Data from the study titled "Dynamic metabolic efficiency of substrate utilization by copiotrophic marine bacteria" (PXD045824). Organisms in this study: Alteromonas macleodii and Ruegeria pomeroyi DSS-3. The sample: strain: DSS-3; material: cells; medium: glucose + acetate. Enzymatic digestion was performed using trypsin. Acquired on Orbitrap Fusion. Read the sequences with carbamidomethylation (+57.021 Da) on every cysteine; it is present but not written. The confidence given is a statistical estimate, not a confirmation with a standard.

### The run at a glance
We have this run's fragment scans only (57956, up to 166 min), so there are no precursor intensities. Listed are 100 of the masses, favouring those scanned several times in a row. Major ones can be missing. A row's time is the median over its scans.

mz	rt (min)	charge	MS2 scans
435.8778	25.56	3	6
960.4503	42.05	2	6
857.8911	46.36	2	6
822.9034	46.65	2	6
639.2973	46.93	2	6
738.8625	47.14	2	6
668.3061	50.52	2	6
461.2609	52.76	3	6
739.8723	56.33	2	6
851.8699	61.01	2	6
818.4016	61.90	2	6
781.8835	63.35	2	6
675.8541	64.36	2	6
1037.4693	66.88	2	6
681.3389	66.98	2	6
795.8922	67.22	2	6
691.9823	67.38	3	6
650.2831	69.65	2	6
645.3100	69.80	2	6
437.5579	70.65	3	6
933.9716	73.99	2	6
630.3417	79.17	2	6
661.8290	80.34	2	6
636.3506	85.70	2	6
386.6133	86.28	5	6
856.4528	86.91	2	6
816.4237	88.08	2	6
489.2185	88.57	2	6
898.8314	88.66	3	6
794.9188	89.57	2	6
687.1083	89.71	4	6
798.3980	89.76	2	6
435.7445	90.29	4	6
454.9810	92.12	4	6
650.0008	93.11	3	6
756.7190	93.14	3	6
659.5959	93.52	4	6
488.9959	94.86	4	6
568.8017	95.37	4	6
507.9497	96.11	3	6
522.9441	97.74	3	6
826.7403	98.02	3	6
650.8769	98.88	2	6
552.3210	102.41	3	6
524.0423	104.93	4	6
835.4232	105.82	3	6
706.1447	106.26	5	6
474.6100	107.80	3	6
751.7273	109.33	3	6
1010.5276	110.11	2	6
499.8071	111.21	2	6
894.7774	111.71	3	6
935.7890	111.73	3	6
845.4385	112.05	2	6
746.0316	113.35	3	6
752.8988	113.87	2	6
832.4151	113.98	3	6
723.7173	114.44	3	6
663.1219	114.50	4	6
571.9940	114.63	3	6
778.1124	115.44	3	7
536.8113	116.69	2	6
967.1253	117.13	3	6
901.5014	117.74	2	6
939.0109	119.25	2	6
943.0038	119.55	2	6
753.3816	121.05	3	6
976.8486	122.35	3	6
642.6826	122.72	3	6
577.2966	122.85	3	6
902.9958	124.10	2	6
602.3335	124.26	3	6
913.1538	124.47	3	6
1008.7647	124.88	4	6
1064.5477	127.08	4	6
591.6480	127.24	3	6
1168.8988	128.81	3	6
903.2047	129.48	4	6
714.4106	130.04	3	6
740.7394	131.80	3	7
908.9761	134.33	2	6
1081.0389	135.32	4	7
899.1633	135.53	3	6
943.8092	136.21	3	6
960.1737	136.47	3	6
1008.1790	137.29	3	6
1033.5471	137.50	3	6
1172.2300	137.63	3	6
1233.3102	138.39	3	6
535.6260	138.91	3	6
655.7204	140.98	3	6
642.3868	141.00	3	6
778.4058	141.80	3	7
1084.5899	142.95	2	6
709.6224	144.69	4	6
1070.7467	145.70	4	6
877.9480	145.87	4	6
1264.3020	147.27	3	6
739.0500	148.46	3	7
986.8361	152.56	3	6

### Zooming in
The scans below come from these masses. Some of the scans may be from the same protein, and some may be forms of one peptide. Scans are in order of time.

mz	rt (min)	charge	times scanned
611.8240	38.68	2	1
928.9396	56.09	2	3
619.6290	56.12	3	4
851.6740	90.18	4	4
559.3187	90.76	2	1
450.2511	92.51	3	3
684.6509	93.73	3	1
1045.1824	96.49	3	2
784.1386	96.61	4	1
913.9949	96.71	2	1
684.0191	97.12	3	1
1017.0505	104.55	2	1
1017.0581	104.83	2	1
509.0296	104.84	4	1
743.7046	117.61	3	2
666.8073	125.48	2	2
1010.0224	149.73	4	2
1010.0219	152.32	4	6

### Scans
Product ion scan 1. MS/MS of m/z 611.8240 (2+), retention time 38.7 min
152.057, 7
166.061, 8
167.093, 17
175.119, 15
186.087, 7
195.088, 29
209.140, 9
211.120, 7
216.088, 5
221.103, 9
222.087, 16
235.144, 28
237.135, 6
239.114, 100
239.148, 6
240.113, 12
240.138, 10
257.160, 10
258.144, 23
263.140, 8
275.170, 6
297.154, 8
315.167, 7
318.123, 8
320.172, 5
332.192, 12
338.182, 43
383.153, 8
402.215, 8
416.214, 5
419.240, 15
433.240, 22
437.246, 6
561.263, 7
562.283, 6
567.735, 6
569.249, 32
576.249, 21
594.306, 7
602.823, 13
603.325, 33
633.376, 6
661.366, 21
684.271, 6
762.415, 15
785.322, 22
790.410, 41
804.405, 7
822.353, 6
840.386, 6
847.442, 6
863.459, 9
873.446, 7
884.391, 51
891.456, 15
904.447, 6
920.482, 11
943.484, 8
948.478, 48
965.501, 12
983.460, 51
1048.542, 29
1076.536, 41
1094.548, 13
Match: YVRLEETGQK
Estimated confidence: firm
Assignments: y(2) 275.170, y(3) 332.192, y(4) 433.240, y(5) 562.283, y(7) 804.405, b(2) 263.140, b(3) 419.240, b(5) 661.366, b(6) 790.410, b(7) 891.456, b(8) 948.478, b(9) 1076.536, y(2)-H2O 257.160, y(2)-NH3 258.144, y(3)-NH3 315.167, y(4)-NH3 416.214, y(8)-NH3 943.484, b(3)-NH3 402.215, b(7)-H2O 873.446, a(2) 235.144, a(5) 633.376, a(6) 762.415, a(7) 863.459, a(8) 920.482, a(9) 1048.542, precursor-H2O 2+ 602.823
Likely also present: THVVTDAYCR, 2+, precursor 611.29. Ions: y(1) 175.119, b(2) 239.114, b(3) 338.182, y(4) 569.249, y(6) 785.322, y(7) 884.391, y(8) 983.460

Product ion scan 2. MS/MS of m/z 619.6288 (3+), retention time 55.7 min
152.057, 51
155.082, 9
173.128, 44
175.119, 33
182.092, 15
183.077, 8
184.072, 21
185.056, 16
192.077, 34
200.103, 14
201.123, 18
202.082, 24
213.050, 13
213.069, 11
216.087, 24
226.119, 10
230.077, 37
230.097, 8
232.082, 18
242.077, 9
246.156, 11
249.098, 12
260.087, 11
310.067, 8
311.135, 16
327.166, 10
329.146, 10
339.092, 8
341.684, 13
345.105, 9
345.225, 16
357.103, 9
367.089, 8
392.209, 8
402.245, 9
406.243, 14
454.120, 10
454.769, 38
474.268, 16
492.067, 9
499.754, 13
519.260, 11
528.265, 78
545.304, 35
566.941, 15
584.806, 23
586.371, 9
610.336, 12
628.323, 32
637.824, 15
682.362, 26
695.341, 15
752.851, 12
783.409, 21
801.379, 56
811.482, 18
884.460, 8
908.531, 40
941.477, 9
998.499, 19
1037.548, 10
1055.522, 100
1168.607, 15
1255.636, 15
Match: NDDGSLSIGGGTTHAEVAR
Estimated confidence: firm
Assignments: y(1) 175.119, y(2) 246.156, y(3) 345.225, y(4) 474.268, y(5) 545.304, y(6) 682.362, y(6) 2+ 341.684, y(7) 783.409, y(7) 2+ 392.209, y(8) 884.460, y(9) 941.477, y(10) 998.499, y(10) 2+ 499.754, y(11) 1055.522, y(11) 2+ 528.265, y(12) 1168.607, y(12) 2+ 584.806, y(13) 1255.636, y(13) 2+ 628.323, b(2) 230.077, b(3) 345.105, y(11)-H2O 2+ 519.260, b(2)-NH3 213.050, a(2) 202.082, int. SL-CO 173.128, int. SL 201.123, int. DGS-H2O 242.077, int. DGS 260.087
Likely also present: QAEPPQAIINR, 2+, precursor 618.84. Ions: b(2) 200.103, b(3) 329.146, y(3) 402.245, y(7) 811.482, y(8) 908.531

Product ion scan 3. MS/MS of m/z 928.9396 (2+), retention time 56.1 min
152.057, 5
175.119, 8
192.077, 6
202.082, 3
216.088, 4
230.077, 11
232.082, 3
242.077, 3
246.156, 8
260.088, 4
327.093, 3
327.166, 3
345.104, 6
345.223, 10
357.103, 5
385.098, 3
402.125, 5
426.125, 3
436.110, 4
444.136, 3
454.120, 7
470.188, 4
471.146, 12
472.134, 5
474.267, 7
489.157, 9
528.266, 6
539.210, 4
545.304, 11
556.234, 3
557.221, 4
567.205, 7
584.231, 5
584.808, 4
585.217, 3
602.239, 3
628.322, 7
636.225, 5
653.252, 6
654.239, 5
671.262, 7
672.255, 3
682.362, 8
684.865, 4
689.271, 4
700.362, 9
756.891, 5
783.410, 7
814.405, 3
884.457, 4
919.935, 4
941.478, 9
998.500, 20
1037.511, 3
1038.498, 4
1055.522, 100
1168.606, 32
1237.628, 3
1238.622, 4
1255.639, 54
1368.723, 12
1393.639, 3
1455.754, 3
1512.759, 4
Same neutral mass as scan 2, at another charge and at about the same time. The peaks in common include scan 2's y(9), y(10), y(11), y(11) 2+, y(12), y(12) 2+, y(13) and y(13) 2+.
Match: NDDGSLSIGGGTTHAEVAR
Estimated confidence: firm
Assignments: y(1) 175.119, y(2) 246.156, y(3) 345.223, y(4) 474.267, y(5) 545.304, y(6) 682.362, y(7) 783.410, y(8) 884.457, y(9) 941.478, y(10) 998.500, y(11) 1055.522, y(11) 2+ 528.266, y(12) 1168.606, y(12) 2+ 584.808, y(13) 1255.639, y(13) 2+ 628.322, y(14) 1368.723, y(14) 2+ 684.865, y(15) 1455.754, y(16) 2+ 756.891, y(17) 2+ 814.405, b(2) 230.077, b(3) 345.104, b(4) 402.125, b(5) 489.157, b(6) 602.239, b(7) 689.271, y(11)-H2O 1037.511, y(11)-NH3 1038.498, y(13)-H2O 1237.628, y(13)-NH3 1238.622, b(3)-H2O 327.093, b(4)-NH3 385.098, b(5)-H2O 471.146, b(5)-NH3 472.134, b(6)-H2O 584.231, b(6)-NH3 585.217, b(7)-H2O 671.262, a(2) 202.082, precursor-H2O 2+ 919.935, int. DGS-H2O 242.077, int. DGS 260.088

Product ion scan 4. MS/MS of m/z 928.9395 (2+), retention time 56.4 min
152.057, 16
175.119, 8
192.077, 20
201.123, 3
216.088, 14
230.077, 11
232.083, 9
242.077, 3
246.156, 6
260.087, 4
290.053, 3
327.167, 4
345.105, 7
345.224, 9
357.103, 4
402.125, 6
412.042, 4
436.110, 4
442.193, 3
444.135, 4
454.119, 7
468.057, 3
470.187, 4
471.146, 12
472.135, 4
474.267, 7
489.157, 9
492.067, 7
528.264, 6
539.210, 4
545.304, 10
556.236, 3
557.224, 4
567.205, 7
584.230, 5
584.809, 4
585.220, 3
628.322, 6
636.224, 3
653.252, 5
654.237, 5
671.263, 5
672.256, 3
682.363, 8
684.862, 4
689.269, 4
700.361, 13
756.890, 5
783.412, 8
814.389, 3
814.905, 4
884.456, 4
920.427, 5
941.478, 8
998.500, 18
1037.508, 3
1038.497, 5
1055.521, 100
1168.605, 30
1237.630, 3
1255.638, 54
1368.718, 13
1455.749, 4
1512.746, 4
Same neutral mass as scan 2, at another charge. The peaks in common include that scan's y(9), y(10), y(11), y(11) 2+, y(12), y(12) 2+, y(13) and y(13) 2+.
Match: NDDGSLSIGGGTTHAEVAR
Estimated confidence: firm
Assignments: y(1) 175.119, y(2) 246.156, y(3) 345.224, y(4) 474.267, y(5) 545.304, y(6) 682.363, y(7) 783.412, y(8) 884.456, y(9) 941.478, y(10) 998.500, y(11) 1055.521, y(11) 2+ 528.264, y(12) 1168.605, y(12) 2+ 584.809, y(13) 1255.638, y(13) 2+ 628.322, y(14) 1368.718, y(14) 2+ 684.862, y(15) 1455.749, y(16) 2+ 756.890, b(2) 230.077, b(3) 345.105, b(4) 402.125, b(5) 489.157, b(7) 689.269, y(11)-H2O 1037.508, y(11)-NH3 1038.497, y(13)-H2O 1237.630, b(5)-H2O 471.146, b(5)-NH3 472.135, b(6)-H2O 584.230, b(6)-NH3 585.220, b(7)-H2O 671.263, precursor-NH3 2+ 920.427, int. SL 201.123, int. DGS-H2O 242.077, int. DGS 260.087

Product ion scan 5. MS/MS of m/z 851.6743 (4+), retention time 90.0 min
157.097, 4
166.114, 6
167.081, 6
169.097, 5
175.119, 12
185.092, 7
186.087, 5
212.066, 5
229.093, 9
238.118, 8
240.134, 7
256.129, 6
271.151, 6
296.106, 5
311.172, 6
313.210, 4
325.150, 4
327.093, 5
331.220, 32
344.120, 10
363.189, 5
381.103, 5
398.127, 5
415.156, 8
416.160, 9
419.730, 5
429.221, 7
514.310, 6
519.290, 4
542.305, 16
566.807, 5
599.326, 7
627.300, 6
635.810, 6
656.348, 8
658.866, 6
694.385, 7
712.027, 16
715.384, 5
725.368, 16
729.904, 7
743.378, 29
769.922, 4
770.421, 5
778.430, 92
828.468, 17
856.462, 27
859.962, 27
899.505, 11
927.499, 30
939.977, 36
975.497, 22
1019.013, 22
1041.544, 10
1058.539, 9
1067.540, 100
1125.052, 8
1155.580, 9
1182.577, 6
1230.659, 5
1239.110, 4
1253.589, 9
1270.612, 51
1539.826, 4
Match: NRGTIGGSLANNDPSACYPAAALGSGATIVTDRR
Estimated confidence: firm
Assignments: y(1) 175.119, y(2) 331.220, y(2) 2+ 166.114, y(11) 2+ 566.807, y(13) 2+ 658.866, y(14) 2+ 694.385, y(15) 2+ 729.904, y(16) 2+ 778.430, y(16) 3+ 519.290, y(17) 2+ 859.962, y(18) 2+ 939.977, y(19) 2+ 975.497, y(20) 2+ 1019.013, y(21) 2+ 1067.540, y(21) 3+ 712.027, y(22) 2+ 1125.052, b(2) 271.151, b(4) 429.221, b(5) 542.305, b(6) 599.326, b(7) 656.348, b(8) 743.378, b(9) 856.462, b(10) 927.499, b(11) 1041.544, b(12) 1155.580, b(13) 1270.612, b(13) 2+ 635.810, y(2)-H2O 313.210, y(16)-NH3 2+ 769.922, b(8)-H2O 725.368, b(8)-H2O 2+ 363.189, b(9)-H2O 2+ 419.730, b(13)-NH3 1253.589, b(13)-NH3 2+ 627.300, a(5) 514.310, a(8) 715.384, a(9) 828.468, a(10) 899.505, int. PS-CO 157.097, int. PS-H2O 167.081, int. PA 169.097, int. PS 185.092, int. AN 186.087, int. NN 229.093, int. PSA-H2O 238.118, int. PAA 240.134, int. PSA 256.129, int. PAAA 311.172, int. NND 344.120, int. ANND 415.156, int. PSAC 416.160, y(16)-NH3 2+ isotope 770.421

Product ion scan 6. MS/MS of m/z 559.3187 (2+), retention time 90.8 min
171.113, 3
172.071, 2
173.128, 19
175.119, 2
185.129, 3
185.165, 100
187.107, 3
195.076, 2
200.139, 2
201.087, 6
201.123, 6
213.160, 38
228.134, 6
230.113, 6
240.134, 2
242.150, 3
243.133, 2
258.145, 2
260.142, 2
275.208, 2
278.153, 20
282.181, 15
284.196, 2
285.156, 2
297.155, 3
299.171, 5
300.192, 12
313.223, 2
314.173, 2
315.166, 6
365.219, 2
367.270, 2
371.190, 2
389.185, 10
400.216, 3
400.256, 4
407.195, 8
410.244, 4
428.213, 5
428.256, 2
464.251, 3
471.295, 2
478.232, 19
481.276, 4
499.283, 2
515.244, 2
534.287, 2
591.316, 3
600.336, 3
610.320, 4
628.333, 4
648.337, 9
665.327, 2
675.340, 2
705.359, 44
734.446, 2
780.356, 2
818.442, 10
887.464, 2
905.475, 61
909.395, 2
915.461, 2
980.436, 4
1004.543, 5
Match: LVSLGGIAEMK
Estimated confidence: firm
Assignments: y(2) 278.153, y(3) 407.195, y(4) 478.232, y(5) 591.316, y(6) 648.337, y(7) 705.359, y(8) 818.442, y(9) 905.475, y(10) 1004.543, b(2) 213.160, b(3) 300.192, y(2)-H2O 260.142, y(3)-H2O 389.185, y(9)-H2O 887.464, b(3)-H2O 282.181, a(2) 185.165, int. LG 171.113, int. SL-CO 173.128, int. IA 185.129, int. VS 187.107, int. AE 201.087, int. SL 201.123, int. LGG 228.134, int. SLG-H2O 240.134, int. GIA 242.150, int. SLG 258.145, int. GGIA 299.171, int. IAE 314.173, int. SLGG 315.166, int. GIAE 371.190
Likely also present: TQLVAALAEDMGSDKK, 3+, precursor 559.62. Ions: b(2) 230.113, y(2) 275.208, y(5) 534.287, y(6) 665.327, y(7) 780.356, y(8) 909.395, y(9) 980.436

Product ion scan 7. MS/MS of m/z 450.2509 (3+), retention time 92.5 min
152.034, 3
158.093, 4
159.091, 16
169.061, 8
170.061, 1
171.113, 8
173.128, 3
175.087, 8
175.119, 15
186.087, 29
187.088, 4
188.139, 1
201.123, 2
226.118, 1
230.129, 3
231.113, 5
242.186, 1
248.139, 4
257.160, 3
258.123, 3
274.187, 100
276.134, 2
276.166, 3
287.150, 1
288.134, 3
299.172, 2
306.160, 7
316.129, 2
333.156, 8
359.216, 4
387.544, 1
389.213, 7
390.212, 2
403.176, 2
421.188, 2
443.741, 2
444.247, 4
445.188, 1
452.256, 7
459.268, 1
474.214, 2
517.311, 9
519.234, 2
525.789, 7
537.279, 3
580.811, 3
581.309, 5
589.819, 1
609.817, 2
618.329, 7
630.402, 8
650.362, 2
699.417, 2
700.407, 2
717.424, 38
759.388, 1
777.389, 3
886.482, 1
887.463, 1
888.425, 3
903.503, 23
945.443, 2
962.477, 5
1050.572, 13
Match: LGQFWSLKDVR
Estimated confidence: firm
Assignments: y(1) 175.119, y(2) 274.187, y(3) 389.213, y(4) 517.311, y(6) 717.424, y(6) 2+ 359.216, y(7) 903.503, y(7) 2+ 452.256, y(8) 1050.572, y(8) 2+ 525.789, y(9) 2+ 589.819, y(10) 2+ 618.329, b(2) 171.113, b(3) 299.172, y(1)-NH3 158.093, y(2)-NH3 257.160, y(6)-H2O 699.417, y(7)-NH3 886.482, y(7)-NH3 2+ 443.741, y(9)-H2O 2+ 580.811, y(9)-NH3 2+ 581.309, y(10)-NH3 2+ 609.817, precursor-H2O 3+ 444.247, int. SL-CO 173.128, int. GQ 186.087, int. SL 201.123, int. LK 242.186, int. QF-CO 248.139, int. QF 276.134, int. GQF 333.156, int. FWS-H2O 403.176, int. FWS 421.188, int. GQFW 519.234, immonium W 159.091, int. GQ isotope 187.088

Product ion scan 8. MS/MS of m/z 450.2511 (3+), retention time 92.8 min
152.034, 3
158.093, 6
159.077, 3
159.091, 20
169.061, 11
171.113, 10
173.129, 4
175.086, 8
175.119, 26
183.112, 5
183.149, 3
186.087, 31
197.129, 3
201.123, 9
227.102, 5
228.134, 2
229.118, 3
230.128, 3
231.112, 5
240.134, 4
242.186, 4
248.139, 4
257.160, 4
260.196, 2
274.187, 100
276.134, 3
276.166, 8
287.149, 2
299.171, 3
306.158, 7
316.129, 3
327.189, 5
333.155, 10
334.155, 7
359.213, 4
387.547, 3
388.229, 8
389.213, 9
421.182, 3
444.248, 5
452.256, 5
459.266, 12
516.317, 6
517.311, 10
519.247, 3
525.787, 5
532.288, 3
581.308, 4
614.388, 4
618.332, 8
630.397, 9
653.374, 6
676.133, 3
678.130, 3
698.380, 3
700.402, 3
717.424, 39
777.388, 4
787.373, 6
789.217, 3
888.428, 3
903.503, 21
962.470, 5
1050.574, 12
The same precursor as scan 7 and at about the same time. Recurring here: that scan's y(4), y(6), y(6) 2+, y(7), y(7) 2+, y(8), y(8) 2+ and y(10) 2+.
Match: LGQFWSLKDVR
Estimated confidence: firm
Assignments: y(1) 175.119, y(2) 274.187, y(3) 389.213, y(4) 517.311, y(5) 630.397, y(6) 717.424, y(6) 2+ 359.213, y(7) 903.503, y(7) 2+ 452.256, y(8) 1050.574, y(8) 2+ 525.787, y(10) 2+ 618.332, b(2) 171.113, b(3) 299.171, y(1)-NH3 158.093, y(2)-NH3 257.160, y(6)-NH3 700.402, y(9)-NH3 2+ 581.308, precursor-H2O 3+ 444.248, int. SL-CO 173.129, int. SL-H2O 183.112, int. GQ 186.087, int. SL 201.123, int. LK 242.186, int. QF-CO 248.139, int. QF 276.134, int. FW-CO 306.158, int. GQF 333.155, int. FW 334.155, immonium W 159.091

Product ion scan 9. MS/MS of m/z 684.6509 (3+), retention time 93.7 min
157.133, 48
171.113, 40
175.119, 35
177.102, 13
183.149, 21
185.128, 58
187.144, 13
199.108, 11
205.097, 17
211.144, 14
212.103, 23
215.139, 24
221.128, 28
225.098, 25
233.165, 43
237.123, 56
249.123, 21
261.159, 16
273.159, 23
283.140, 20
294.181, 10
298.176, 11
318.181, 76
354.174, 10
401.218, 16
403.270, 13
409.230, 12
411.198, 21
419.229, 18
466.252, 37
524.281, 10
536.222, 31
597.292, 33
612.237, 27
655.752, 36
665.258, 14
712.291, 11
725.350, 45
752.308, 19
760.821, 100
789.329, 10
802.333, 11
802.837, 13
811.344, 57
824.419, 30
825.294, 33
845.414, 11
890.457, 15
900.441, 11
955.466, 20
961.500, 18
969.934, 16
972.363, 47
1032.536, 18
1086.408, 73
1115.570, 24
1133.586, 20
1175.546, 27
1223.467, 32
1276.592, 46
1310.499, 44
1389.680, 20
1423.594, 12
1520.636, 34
Match: IGFITPLSHNFCESCNR
Estimated confidence: firm
Assignments: y(1) 175.119, y(3) 2+ 225.098, y(4) 536.222, y(6) 825.294, y(7) 972.363, y(8) 1086.408, y(9) 1223.467, y(9) 2+ 612.237, y(10) 1310.499, y(10) 2+ 655.752, y(11) 1423.594, y(11) 2+ 712.291, y(12) 1520.636, y(12) 2+ 760.821, y(13) 2+ 811.344, y(16) 2+ 969.934, b(2) 171.113, b(3) 318.181, y(12)-NH3 2+ 752.308, y(13)-H2O 2+ 802.333, y(13)-NH3 2+ 802.837, int. GF-CO 177.102, int. PL-CO 183.149, int. IT-CO 187.144, int. TP 199.108, int. GF 205.097, int. PL 211.144, int. IT 215.139, int. FI-CO 233.165, int. FI 261.159, int. PLS 298.176, int. GFIT 419.229

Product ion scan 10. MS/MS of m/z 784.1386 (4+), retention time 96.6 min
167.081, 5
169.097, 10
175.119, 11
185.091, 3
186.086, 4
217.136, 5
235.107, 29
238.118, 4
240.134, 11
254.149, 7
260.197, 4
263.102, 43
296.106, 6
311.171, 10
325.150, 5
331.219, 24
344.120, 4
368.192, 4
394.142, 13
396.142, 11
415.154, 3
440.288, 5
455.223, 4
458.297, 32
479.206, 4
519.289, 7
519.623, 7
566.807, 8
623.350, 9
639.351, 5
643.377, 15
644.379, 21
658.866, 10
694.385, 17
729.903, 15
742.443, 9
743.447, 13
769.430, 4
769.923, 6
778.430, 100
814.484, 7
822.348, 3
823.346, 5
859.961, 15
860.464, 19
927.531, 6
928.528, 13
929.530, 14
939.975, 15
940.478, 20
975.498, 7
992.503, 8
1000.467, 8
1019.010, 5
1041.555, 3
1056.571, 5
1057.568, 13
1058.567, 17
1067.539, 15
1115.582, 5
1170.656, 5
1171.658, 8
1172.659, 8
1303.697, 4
Against scan 5, this peptide measures about 270.14 Da lighter. The peaks in common include that scan's y(15) 2+, y(16) 2+, y(16) 3+, y(17) 2+, y(18) 2+, y(19) 2+, y(20) 2+ and y(21) 2+. Moved by the same mass: that scan's b(13) to 1000.467 (b(11) here).
Match: GTIGGSLANNDPSACYPAAALGSGATIVTDRR
Estimated confidence: good
Assignments: y(1) 175.119, y(2) 331.219, y(11) 2+ 566.807, y(12) 2+ 623.350, y(13) 2+ 658.866, y(14) 2+ 694.385, y(15) 2+ 729.903, y(16) 2+ 778.430, y(16) 3+ 519.289, y(17) 2+ 859.961, y(18) 2+ 939.975, y(19) 2+ 975.498, y(20) 2+ 1019.010, y(21) 2+ 1067.539, b(11) 1000.467, y(10)-H2O 1057.568, y(10)-NH3 1058.567, y(11)-NH3 1115.582, y(16)-H2O 2+ 769.430, y(16)-NH3 2+ 769.923, b(3)-H2O 254.149, b(4)-H2O 311.171, b(5)-H2O 368.192, b(6)-H2O 455.223, b(8)-H2O 639.351, int. PS-H2O 167.081, int. PA 169.097, int. PS 185.091, int. AN 186.086, int. PAA 240.134, int. NND 344.120, int. ANND 415.154, y(16) 3+ isotope 519.623, y(17) 2+ isotope 860.464, y(18) 2+ isotope 940.478

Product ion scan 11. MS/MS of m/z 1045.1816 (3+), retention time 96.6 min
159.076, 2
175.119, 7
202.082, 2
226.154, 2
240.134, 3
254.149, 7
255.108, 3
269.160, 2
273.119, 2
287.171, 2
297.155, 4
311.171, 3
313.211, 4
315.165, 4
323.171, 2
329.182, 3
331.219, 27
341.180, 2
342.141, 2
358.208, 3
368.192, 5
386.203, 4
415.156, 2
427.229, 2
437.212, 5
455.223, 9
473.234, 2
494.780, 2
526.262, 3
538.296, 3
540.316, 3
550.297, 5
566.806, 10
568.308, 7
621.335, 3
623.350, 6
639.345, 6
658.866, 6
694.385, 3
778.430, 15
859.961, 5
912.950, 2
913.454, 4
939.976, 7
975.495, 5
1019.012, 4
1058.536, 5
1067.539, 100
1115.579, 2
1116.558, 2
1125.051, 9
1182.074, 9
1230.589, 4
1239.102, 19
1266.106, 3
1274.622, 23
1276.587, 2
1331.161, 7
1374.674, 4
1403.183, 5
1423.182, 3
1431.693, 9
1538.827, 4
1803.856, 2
Same neutral mass as scan 10, in a different charge state and at about the same time. Shared peaks include that scan's y(13) 2+, y(14) 2+, y(16) 2+, y(17) 2+, y(18) 2+, y(19) 2+, y(20) 2+ and y(21) 2+.
Match: GTIGGSLANNDPSACYPAAALGSGATIVTDRR
Estimated confidence: firm
Assignments: y(1) 175.119, y(2) 331.219, y(9) 2+ 494.780, y(10) 2+ 538.296, y(11) 2+ 566.806, y(12) 2+ 623.350, y(13) 2+ 658.866, y(14) 2+ 694.385, y(16) 2+ 778.430, y(17) 2+ 859.961, y(18) 2+ 939.976, y(19) 2+ 975.495, y(20) 2+ 1019.012, y(21) 2+ 1067.539, y(22) 2+ 1125.051, y(23) 2+ 1182.074, y(24) 2+ 1239.102, y(25) 2+ 1274.622, y(26) 2+ 1331.161, y(27) 2+ 1374.674, y(28) 2+ 1403.183, y(29) 2+ 1431.693, b(2) 159.076, b(4) 329.182, b(5) 386.203, b(6) 473.234, y(2)-H2O 313.211, y(11)-NH3 1115.579, y(16)-NH3 1538.827, y(21)-H2O 2+ 1058.536, y(24)-NH3 2+ 1230.589, y(25)-NH3 2+ 1266.106, y(29)-NH3 2+ 1423.182, b(3)-H2O 254.149, b(4)-H2O 311.171, b(5)-H2O 368.192, b(6)-H2O 455.223, b(7)-H2O 568.308, b(8)-H2O 639.345, a(5) 358.208, int. GGS 202.082, int. PAA 240.134, int. GSGA 273.119, int. IGGS 315.165, int. ANND 415.156

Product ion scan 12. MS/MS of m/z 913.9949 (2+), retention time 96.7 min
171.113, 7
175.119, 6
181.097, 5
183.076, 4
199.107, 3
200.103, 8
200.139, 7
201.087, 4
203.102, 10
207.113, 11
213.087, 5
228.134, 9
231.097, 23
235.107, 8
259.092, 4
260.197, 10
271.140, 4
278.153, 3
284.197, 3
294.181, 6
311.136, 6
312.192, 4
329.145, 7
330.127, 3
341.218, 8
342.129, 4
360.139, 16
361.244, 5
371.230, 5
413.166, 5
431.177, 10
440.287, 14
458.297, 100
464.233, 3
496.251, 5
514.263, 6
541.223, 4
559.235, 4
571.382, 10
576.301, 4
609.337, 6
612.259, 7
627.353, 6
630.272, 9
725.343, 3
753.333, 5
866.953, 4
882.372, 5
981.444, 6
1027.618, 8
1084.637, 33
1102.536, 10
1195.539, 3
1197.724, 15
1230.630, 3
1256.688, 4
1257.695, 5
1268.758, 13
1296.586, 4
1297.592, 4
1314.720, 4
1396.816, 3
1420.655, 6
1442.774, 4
Match: TEEAQALGGGQTLIPTLK
Estimated confidence: firm
Assignments: y(2) 260.197, y(3) 361.244, y(4) 458.297, y(5) 571.382, y(10) 1027.618, y(11) 1084.637, y(12) 1197.724, y(13) 1268.758, y(14) 1396.816, b(2) 231.097, b(3) 360.139, b(4) 431.177, b(5) 559.235, b(6) 630.272, y(4)-H2O 440.287, b(2)-H2O 213.087, b(3)-H2O 342.129, b(4)-H2O 413.166, b(5)-H2O 541.223, b(6)-H2O 612.259, b(7)-H2O 725.343, a(2) 203.102, int. PT-H2O 181.097, int. EA-H2O 183.076, int. PT 199.107, int. AQ 200.103, int. EA 201.087, int. LGG 228.134, int. EE 259.092, int. AQA 271.140, int. IPT-H2O 294.181, int. EAQ-H2O 311.136, int. IPT 312.192, int. EAQ 329.145, int. EEA 330.127
Likely also present: GLETETDVVEGMQFDR, 2+, precursor 913.42. Ions: b(2) 171.113, y(1) 175.119, y(6) 753.333, y(7) 882.372, y(8) 981.444, y(10) 1195.539, y(11) 1296.586

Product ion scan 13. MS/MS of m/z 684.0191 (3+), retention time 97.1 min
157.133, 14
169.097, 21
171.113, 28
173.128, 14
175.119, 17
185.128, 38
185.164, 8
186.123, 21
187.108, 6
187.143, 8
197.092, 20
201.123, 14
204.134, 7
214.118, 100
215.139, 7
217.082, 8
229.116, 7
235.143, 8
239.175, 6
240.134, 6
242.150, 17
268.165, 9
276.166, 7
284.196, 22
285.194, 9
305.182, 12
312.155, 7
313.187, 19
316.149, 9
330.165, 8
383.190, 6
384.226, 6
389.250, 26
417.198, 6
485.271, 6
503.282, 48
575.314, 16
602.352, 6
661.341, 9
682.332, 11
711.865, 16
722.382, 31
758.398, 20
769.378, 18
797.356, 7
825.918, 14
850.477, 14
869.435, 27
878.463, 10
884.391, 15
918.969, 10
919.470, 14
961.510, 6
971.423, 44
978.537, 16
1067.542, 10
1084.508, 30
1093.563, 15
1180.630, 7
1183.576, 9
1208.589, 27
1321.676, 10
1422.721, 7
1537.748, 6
Match: VNVSLDTLDDQKFADITR
Estimated confidence: firm
Assignments: y(1) 175.119, y(2) 276.166, y(3) 389.250, y(5) 575.314, y(6) 722.382, y(7) 850.477, y(8) 978.537, y(9) 1093.563, y(10) 1208.589, y(11) 1321.676, y(11) 2+ 661.341, y(12) 1422.721, y(12) 2+ 711.865, y(13) 1537.748, y(13) 2+ 769.378, y(14) 2+ 825.918, y(15) 2+ 869.435, y(16) 2+ 918.969, b(2) 214.118, b(3) 313.187, y(8)-NH3 961.510, b(2)-NH3 197.092, b(4)-NH3 383.190, a(2) 186.123, a(3) 285.194, int. VS-H2O 169.097, int. SL-CO 173.128, int. VS 187.108, int. TL-CO 187.143, int. SL 201.123, int. TL 215.139, int. DT 217.082, int. LD 229.116, int. LDT-H2O 312.155, int. SLD 316.149, int. LDT 330.165, int. SLDT 417.198, y(16) 2+ isotope 919.470

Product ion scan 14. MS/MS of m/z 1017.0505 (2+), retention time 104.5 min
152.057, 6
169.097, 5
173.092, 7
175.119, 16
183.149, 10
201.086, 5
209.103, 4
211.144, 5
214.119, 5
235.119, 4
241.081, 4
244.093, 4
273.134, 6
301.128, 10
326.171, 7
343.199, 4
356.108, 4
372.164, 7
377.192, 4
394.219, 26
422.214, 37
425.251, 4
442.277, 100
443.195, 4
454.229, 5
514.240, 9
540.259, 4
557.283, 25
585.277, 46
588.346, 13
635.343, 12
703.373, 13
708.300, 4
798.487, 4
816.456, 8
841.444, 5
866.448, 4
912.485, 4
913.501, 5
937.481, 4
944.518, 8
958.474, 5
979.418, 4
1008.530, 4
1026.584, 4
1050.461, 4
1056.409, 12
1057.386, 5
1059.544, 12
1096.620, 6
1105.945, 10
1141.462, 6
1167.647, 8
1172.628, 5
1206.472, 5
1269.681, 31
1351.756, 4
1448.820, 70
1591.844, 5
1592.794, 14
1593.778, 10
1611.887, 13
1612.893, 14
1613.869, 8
Match: AAAAHYPALAALAGGIGDPAVR
Estimated confidence: firm
Assignments: y(1) 175.119, y(4) 442.277, y(9) 841.444, y(10) 912.485, y(12) 1096.620, y(13) 1167.647, y(15) 1351.756, y(16) 1448.820, y(17) 1611.887, b(3) 214.119, b(5) 422.214, b(6) 585.277, b(9) 866.448, b(10) 937.481, b(11) 1008.530, b(18) 1591.844, y(4)-NH3 425.251, a(5) 394.219, a(6) 557.283, int. PA 169.097, int. AH 209.103, int. HY-CO 273.134, int. HY 301.128, int. AHY 372.164, y(17) isotope 1612.893

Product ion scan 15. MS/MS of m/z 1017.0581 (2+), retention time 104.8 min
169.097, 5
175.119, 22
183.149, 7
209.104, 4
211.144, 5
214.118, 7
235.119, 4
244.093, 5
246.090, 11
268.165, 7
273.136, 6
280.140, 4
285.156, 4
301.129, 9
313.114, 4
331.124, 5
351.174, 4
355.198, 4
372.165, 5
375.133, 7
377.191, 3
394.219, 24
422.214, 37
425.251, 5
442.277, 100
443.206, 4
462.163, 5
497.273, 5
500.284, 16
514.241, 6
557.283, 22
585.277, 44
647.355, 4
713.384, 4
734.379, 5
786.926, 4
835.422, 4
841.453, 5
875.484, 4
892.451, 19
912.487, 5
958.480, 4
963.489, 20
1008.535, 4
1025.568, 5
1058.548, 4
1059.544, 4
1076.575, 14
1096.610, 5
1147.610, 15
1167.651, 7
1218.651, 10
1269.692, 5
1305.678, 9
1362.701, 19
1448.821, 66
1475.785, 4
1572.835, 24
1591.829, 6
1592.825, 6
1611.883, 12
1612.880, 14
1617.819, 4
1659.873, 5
Same precursor as scan 14 and at about the same time. The peaks in common include that scan's y(1), y(4), y(9), y(10), y(12), y(13), y(16) and y(17).
Match: AAAAHYPALAALAGGIGDPAVR
Estimated confidence: good
Assignments: y(1) 175.119, y(4) 442.277, y(9) 841.453, y(10) 912.487, y(11) 1025.568, y(12) 1096.610, y(13) 1167.651, y(16) 1448.821, y(17) 1611.883, b(3) 214.118, b(4) 285.156, b(5) 422.214, b(6) 585.277, b(11) 1008.535, b(18) 1591.829, y(4)-NH3 425.251, a(5) 394.219, a(6) 557.283, int. PA 169.097, int. AH 209.104, int. PAV 268.165, int. HY-CO 273.136, int. AAH 280.140, int. HY 301.129, int. AHY 372.165, int. AAHY 443.206, b(18) isotope 1592.825, y(17) isotope 1612.880

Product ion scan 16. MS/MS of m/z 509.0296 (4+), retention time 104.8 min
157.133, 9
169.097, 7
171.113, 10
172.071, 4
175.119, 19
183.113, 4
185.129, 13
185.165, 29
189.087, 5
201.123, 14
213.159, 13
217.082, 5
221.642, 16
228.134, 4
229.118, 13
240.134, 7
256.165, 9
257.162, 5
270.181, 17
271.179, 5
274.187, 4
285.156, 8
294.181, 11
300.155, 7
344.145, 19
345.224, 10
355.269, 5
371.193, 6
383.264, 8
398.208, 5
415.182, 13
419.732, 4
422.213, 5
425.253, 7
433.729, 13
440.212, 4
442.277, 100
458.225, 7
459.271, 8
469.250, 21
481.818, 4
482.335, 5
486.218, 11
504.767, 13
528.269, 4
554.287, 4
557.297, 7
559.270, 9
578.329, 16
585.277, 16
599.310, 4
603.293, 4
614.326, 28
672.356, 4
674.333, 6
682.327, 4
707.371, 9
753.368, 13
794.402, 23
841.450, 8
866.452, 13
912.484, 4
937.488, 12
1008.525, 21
Same neutral mass as scan 14, at another charge and at about the same time. Shared peaks include scan 14's b(6), b(9), b(10), b(11), y(1), y(4), y(9) and y(10).
Match: AAAAHYPALAALAGGIGDPAVR
Estimated confidence: firm
Assignments: y(1) 175.119, y(2) 274.187, y(3) 345.224, y(4) 442.277, y(4) 2+ 221.642, y(6) 614.326, y(9) 841.450, y(10) 912.484, b(4) 285.156, b(5) 422.213, b(6) 585.277, b(7) 682.327, b(8) 753.368, b(9) 866.452, b(9) 2+ 433.729, b(10) 937.488, b(10) 2+ 469.250, b(11) 1008.525, b(11) 2+ 504.767, y(2)-NH3 257.162, y(4)-NH3 425.253, int. AL-CO 157.133, int. PA 169.097, int. GI 171.113, int. AL 185.129, int. GGI 228.134, int. ALA 256.165
Likely also present: LDDIAAMSEGNLFK, 3+, precursor 508.59. Ions: b(2) 229.118, y(2) 294.181, b(3) 344.145, b(5) 528.269, y(5) 578.329, y(6) 707.371, y(7) 794.402

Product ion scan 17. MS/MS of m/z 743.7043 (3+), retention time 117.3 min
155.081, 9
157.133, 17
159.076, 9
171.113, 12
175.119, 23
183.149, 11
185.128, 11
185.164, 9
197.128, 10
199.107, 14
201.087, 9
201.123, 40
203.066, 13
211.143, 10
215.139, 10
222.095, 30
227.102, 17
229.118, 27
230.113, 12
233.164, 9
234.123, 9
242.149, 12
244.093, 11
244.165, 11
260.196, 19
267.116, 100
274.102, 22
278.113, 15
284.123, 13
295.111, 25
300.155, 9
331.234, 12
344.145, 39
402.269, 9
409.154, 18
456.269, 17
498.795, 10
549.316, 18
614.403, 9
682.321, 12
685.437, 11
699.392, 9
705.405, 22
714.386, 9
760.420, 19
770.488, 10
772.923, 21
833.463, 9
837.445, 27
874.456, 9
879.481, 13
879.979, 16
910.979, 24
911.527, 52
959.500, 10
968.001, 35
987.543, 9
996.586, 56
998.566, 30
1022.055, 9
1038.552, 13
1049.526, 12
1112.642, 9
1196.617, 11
Match: MYNFEFERPGSVAEAVAALK
Estimated confidence: firm
Assignments: y(2) 260.196, y(3) 331.234, y(4) 402.269, y(14) 2+ 699.392, y(15) 2+ 772.923, y(16) 2+ 837.445, y(17) 2+ 910.979, y(18) 2+ 968.001, y(19) 2+ 1049.526, b(2) 295.111, b(3) 409.154, a(2) 267.116, int. AVA 242.149, int. VAE 300.155

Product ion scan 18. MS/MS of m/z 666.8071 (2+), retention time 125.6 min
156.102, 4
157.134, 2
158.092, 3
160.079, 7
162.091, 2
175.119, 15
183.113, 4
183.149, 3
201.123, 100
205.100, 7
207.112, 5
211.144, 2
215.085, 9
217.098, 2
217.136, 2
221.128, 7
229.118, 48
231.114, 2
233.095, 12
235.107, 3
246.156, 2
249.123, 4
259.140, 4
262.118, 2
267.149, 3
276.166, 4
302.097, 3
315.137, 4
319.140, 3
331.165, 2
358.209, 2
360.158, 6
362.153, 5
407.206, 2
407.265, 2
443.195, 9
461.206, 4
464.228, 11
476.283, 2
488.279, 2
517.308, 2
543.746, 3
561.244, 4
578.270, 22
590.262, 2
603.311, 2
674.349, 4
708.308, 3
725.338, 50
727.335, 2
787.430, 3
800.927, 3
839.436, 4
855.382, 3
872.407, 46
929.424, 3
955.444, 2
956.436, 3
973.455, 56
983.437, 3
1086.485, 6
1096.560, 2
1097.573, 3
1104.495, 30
Match: DIMTFFNGMTR
Estimated confidence: firm
Assignments: y(1) 175.119, y(2) 276.166, y(3) 407.206, y(4) 464.228, y(5) 578.270, y(6) 725.338, y(7) 872.407, y(8) 973.455, y(9) 1104.495, b(2) 229.118, b(3) 360.158, b(4) 461.206, y(1)-NH3 158.092, y(2)-NH3 259.140, y(5)-NH3 561.244, y(6)-NH3 708.308, y(7)-NH3 855.382, y(8)-H2O 955.444, y(8)-NH3 956.436, y(9)-H2O 1086.485, y(9)-H2O 2+ 543.746, b(4)-H2O 443.195, b(5)-H2O 590.262, a(2) 201.123, int. MT-CO 205.100, int. MT-H2O 215.085, int. TF-CO 221.128, int. TF-H2O 231.114, int. MT 233.095, int. TF 249.123, int. FN 262.118, int. FNG 319.140
Likely also present: AFFNPETETGILADELAR, 3+, precursor 665.33. Ions: y(2) 246.156, y(4) 488.279, y(5) 603.311, y(6) 674.349, y(7) 787.430

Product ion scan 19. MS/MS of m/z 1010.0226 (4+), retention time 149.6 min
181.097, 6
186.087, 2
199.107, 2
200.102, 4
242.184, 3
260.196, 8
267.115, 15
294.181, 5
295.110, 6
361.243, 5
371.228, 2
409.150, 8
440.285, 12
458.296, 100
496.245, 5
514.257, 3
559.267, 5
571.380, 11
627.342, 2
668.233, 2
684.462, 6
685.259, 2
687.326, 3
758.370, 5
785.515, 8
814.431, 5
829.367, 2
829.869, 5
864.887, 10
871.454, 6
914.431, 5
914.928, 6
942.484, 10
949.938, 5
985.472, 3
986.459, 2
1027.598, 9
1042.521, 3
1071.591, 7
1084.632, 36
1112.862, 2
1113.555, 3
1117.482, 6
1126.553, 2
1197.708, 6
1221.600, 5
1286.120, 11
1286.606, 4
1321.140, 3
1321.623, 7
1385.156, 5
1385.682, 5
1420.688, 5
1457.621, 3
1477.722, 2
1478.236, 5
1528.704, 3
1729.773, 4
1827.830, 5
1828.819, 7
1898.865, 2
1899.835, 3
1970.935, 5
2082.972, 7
Relative to scan 17, the neutral mass is about 1807.97 Da heavier. Recurring here: scan 17's b(2), b(3) and y(2).
Match: MYNFEFERPGSVAEAVAALKTEEAQALGGGQTLIPTLK
Estimated confidence: firm
Assignments: y(2) 260.196, y(3) 361.243, y(4) 458.296, y(5) 571.380, y(6) 684.462, y(7) 785.515, y(10) 1027.598, y(11) 1084.632, y(12) 1197.708, b(2) 295.110, b(3) 409.150, b(5) 685.259, b(8) 1117.482, b(13) 1528.704, b(14) 2+ 829.367, b(15) 2+ 864.887, b(16) 1827.830, b(16) 2+ 914.431, b(17) 1898.865, b(17) 2+ 949.938, b(18) 2+ 985.472, b(19) 2082.972, b(24) 2+ 1321.140, b(25) 2+ 1385.156, b(26) 2+ 1420.688, y(2)-H2O 242.184, y(4)-H2O 440.285, b(5)-NH3 668.233, a(2) 267.115, int. PT-H2O 181.097, int. GQ 186.087, int. PT 199.107, int. AQ 200.102, b(16) 2+ isotope 914.928, b(16) isotope 1828.819

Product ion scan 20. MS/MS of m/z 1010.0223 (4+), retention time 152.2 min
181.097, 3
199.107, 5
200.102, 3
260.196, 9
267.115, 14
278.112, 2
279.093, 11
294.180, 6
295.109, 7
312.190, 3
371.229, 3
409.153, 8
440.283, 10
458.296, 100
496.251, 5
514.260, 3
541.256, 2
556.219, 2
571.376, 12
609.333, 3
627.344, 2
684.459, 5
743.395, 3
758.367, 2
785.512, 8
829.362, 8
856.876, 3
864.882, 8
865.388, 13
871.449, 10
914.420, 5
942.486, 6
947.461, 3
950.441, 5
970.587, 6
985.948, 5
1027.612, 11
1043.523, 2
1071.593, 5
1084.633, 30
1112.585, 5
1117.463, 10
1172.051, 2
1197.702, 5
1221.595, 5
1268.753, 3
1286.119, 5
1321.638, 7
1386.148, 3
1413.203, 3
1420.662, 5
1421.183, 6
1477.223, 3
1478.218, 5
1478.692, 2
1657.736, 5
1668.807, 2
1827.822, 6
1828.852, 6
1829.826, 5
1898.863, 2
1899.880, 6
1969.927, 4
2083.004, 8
The same precursor as scan 19, but 3 min later. Shared peaks include scan 19's y(2), y(4), y(5), y(6), y(7), y(10), y(11) and y(12).
Match: MYNFEFERPGSVAEAVAALKTEEAQALGGGQTLIPTLK
Estimated confidence: firm
Assignments: y(2) 260.196, y(4) 458.296, y(5) 571.376, y(6) 684.459, y(7) 785.512, y(9) 970.587, y(10) 1027.612, y(11) 1084.633, y(12) 1197.702, y(13) 1268.753, b(2) 295.109, b(3) 409.153, b(4) 556.219, b(8) 1117.463, b(14) 1657.736, b(14) 2+ 829.362, b(15) 2+ 864.882, b(16) 1827.822, b(16) 2+ 914.420, b(17) 1898.863, b(18) 1969.927, b(19) 2083.004, b(26) 2+ 1420.662, b(26) 3+ 947.461, b(27) 2+ 1477.223, y(4)-H2O 440.283, b(32)-NH3 2+ 1668.807, a(2) 267.115, int. PT-H2O 181.097, int. PT 199.107, int. AQ 200.102, int. YN 278.112, int. IPT-H2O 294.180, int. IPT 312.190, int. PGSVAE 541.256, b(15) 2+ isotope 865.388, b(17) isotope 1899.880

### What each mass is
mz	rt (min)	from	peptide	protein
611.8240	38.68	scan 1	YVRLEETGQK	moaA
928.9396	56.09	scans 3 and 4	NDDGSLSIGGGTTHAEVAR	Carbon monoxide dehydrogenase, medium subunit, putative (Q5LT94)
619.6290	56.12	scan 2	NDDGSLSIGGGTTHAEVAR	Carbon monoxide dehydrogenase, medium subunit, putative (Q5LT94)
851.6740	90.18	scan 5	NRGTIGGSLANNDPSACYPAAALGSGATIVTDRR	Carbon monoxide dehydrogenase, medium subunit, putative (Q5LT94)
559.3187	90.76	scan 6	LVSLGGIAEMK	Carbon monoxide dehydrogenase, medium subunit, putative (Q5LT94)
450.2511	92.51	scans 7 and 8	LGQFWSLKDVR	moaA
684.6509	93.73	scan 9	IGFITPLSHNFCESCNR	moaA
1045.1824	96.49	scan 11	GTIGGSLANNDPSACYPAAALGSGATIVTDRR	Carbon monoxide dehydrogenase, medium subunit, putative (Q5LT94)
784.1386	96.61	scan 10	GTIGGSLANNDPSACYPAAALGSGATIVTDRR	Carbon monoxide dehydrogenase, medium subunit, putative (Q5LT94)
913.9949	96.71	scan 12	TEEAQALGGGQTLIPTLK	Carbon monoxide dehydrogenase, medium subunit, putative (Q5LT94)
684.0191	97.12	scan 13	VNVSLDTLDDQKFADITR	moaA
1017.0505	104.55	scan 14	AAAAHYPALAALAGGIGDPAVR	Carbon monoxide dehydrogenase, medium subunit, putative (Q5LT94)
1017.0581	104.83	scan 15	AAAAHYPALAALAGGIGDPAVR	Carbon monoxide dehydrogenase, medium subunit, putative (Q5LT94)
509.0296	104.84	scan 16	AAAAHYPALAALAGGIGDPAVR	Carbon monoxide dehydrogenase, medium subunit, putative (Q5LT94)
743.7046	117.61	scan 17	MYNFEFERPGSVAEAVAALK	Carbon monoxide dehydrogenase, medium subunit, putative (Q5LT94)
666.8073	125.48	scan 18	DIMTFFNGMTR	moaA
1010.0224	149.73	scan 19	MYNFEFERPGSVAEAVAALKTEEAQALGGGQTLIPTLK	Carbon monoxide dehydrogenase, medium subunit, putative (Q5LT94)
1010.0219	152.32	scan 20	MYNFEFERPGSVAEAVAALKTEEAQALGGGQTLIPTLK	Carbon monoxide dehydrogenase, medium subunit, putative (Q5LT94)

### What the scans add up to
- Scans 1, 7, 8, 9, 13 and 18: 5 peptides of GTP 3',8-cyclase (moaA, A0A850LKD1). These scans cover residues 77-87, 121-138, 205-215 and 237-263 of its 335 residues.
- Scans 2, 3, 4, 5, 6, 10, 11, 12, 14, 15, 16, 17, 19 and 20: 8 peptides of Carbon monoxide dehydrogenase, medium subunit, putative (SPO1520, Q5LT94). These scans cover residues 1-38, 47-57 and 62-136 of its 260 residues.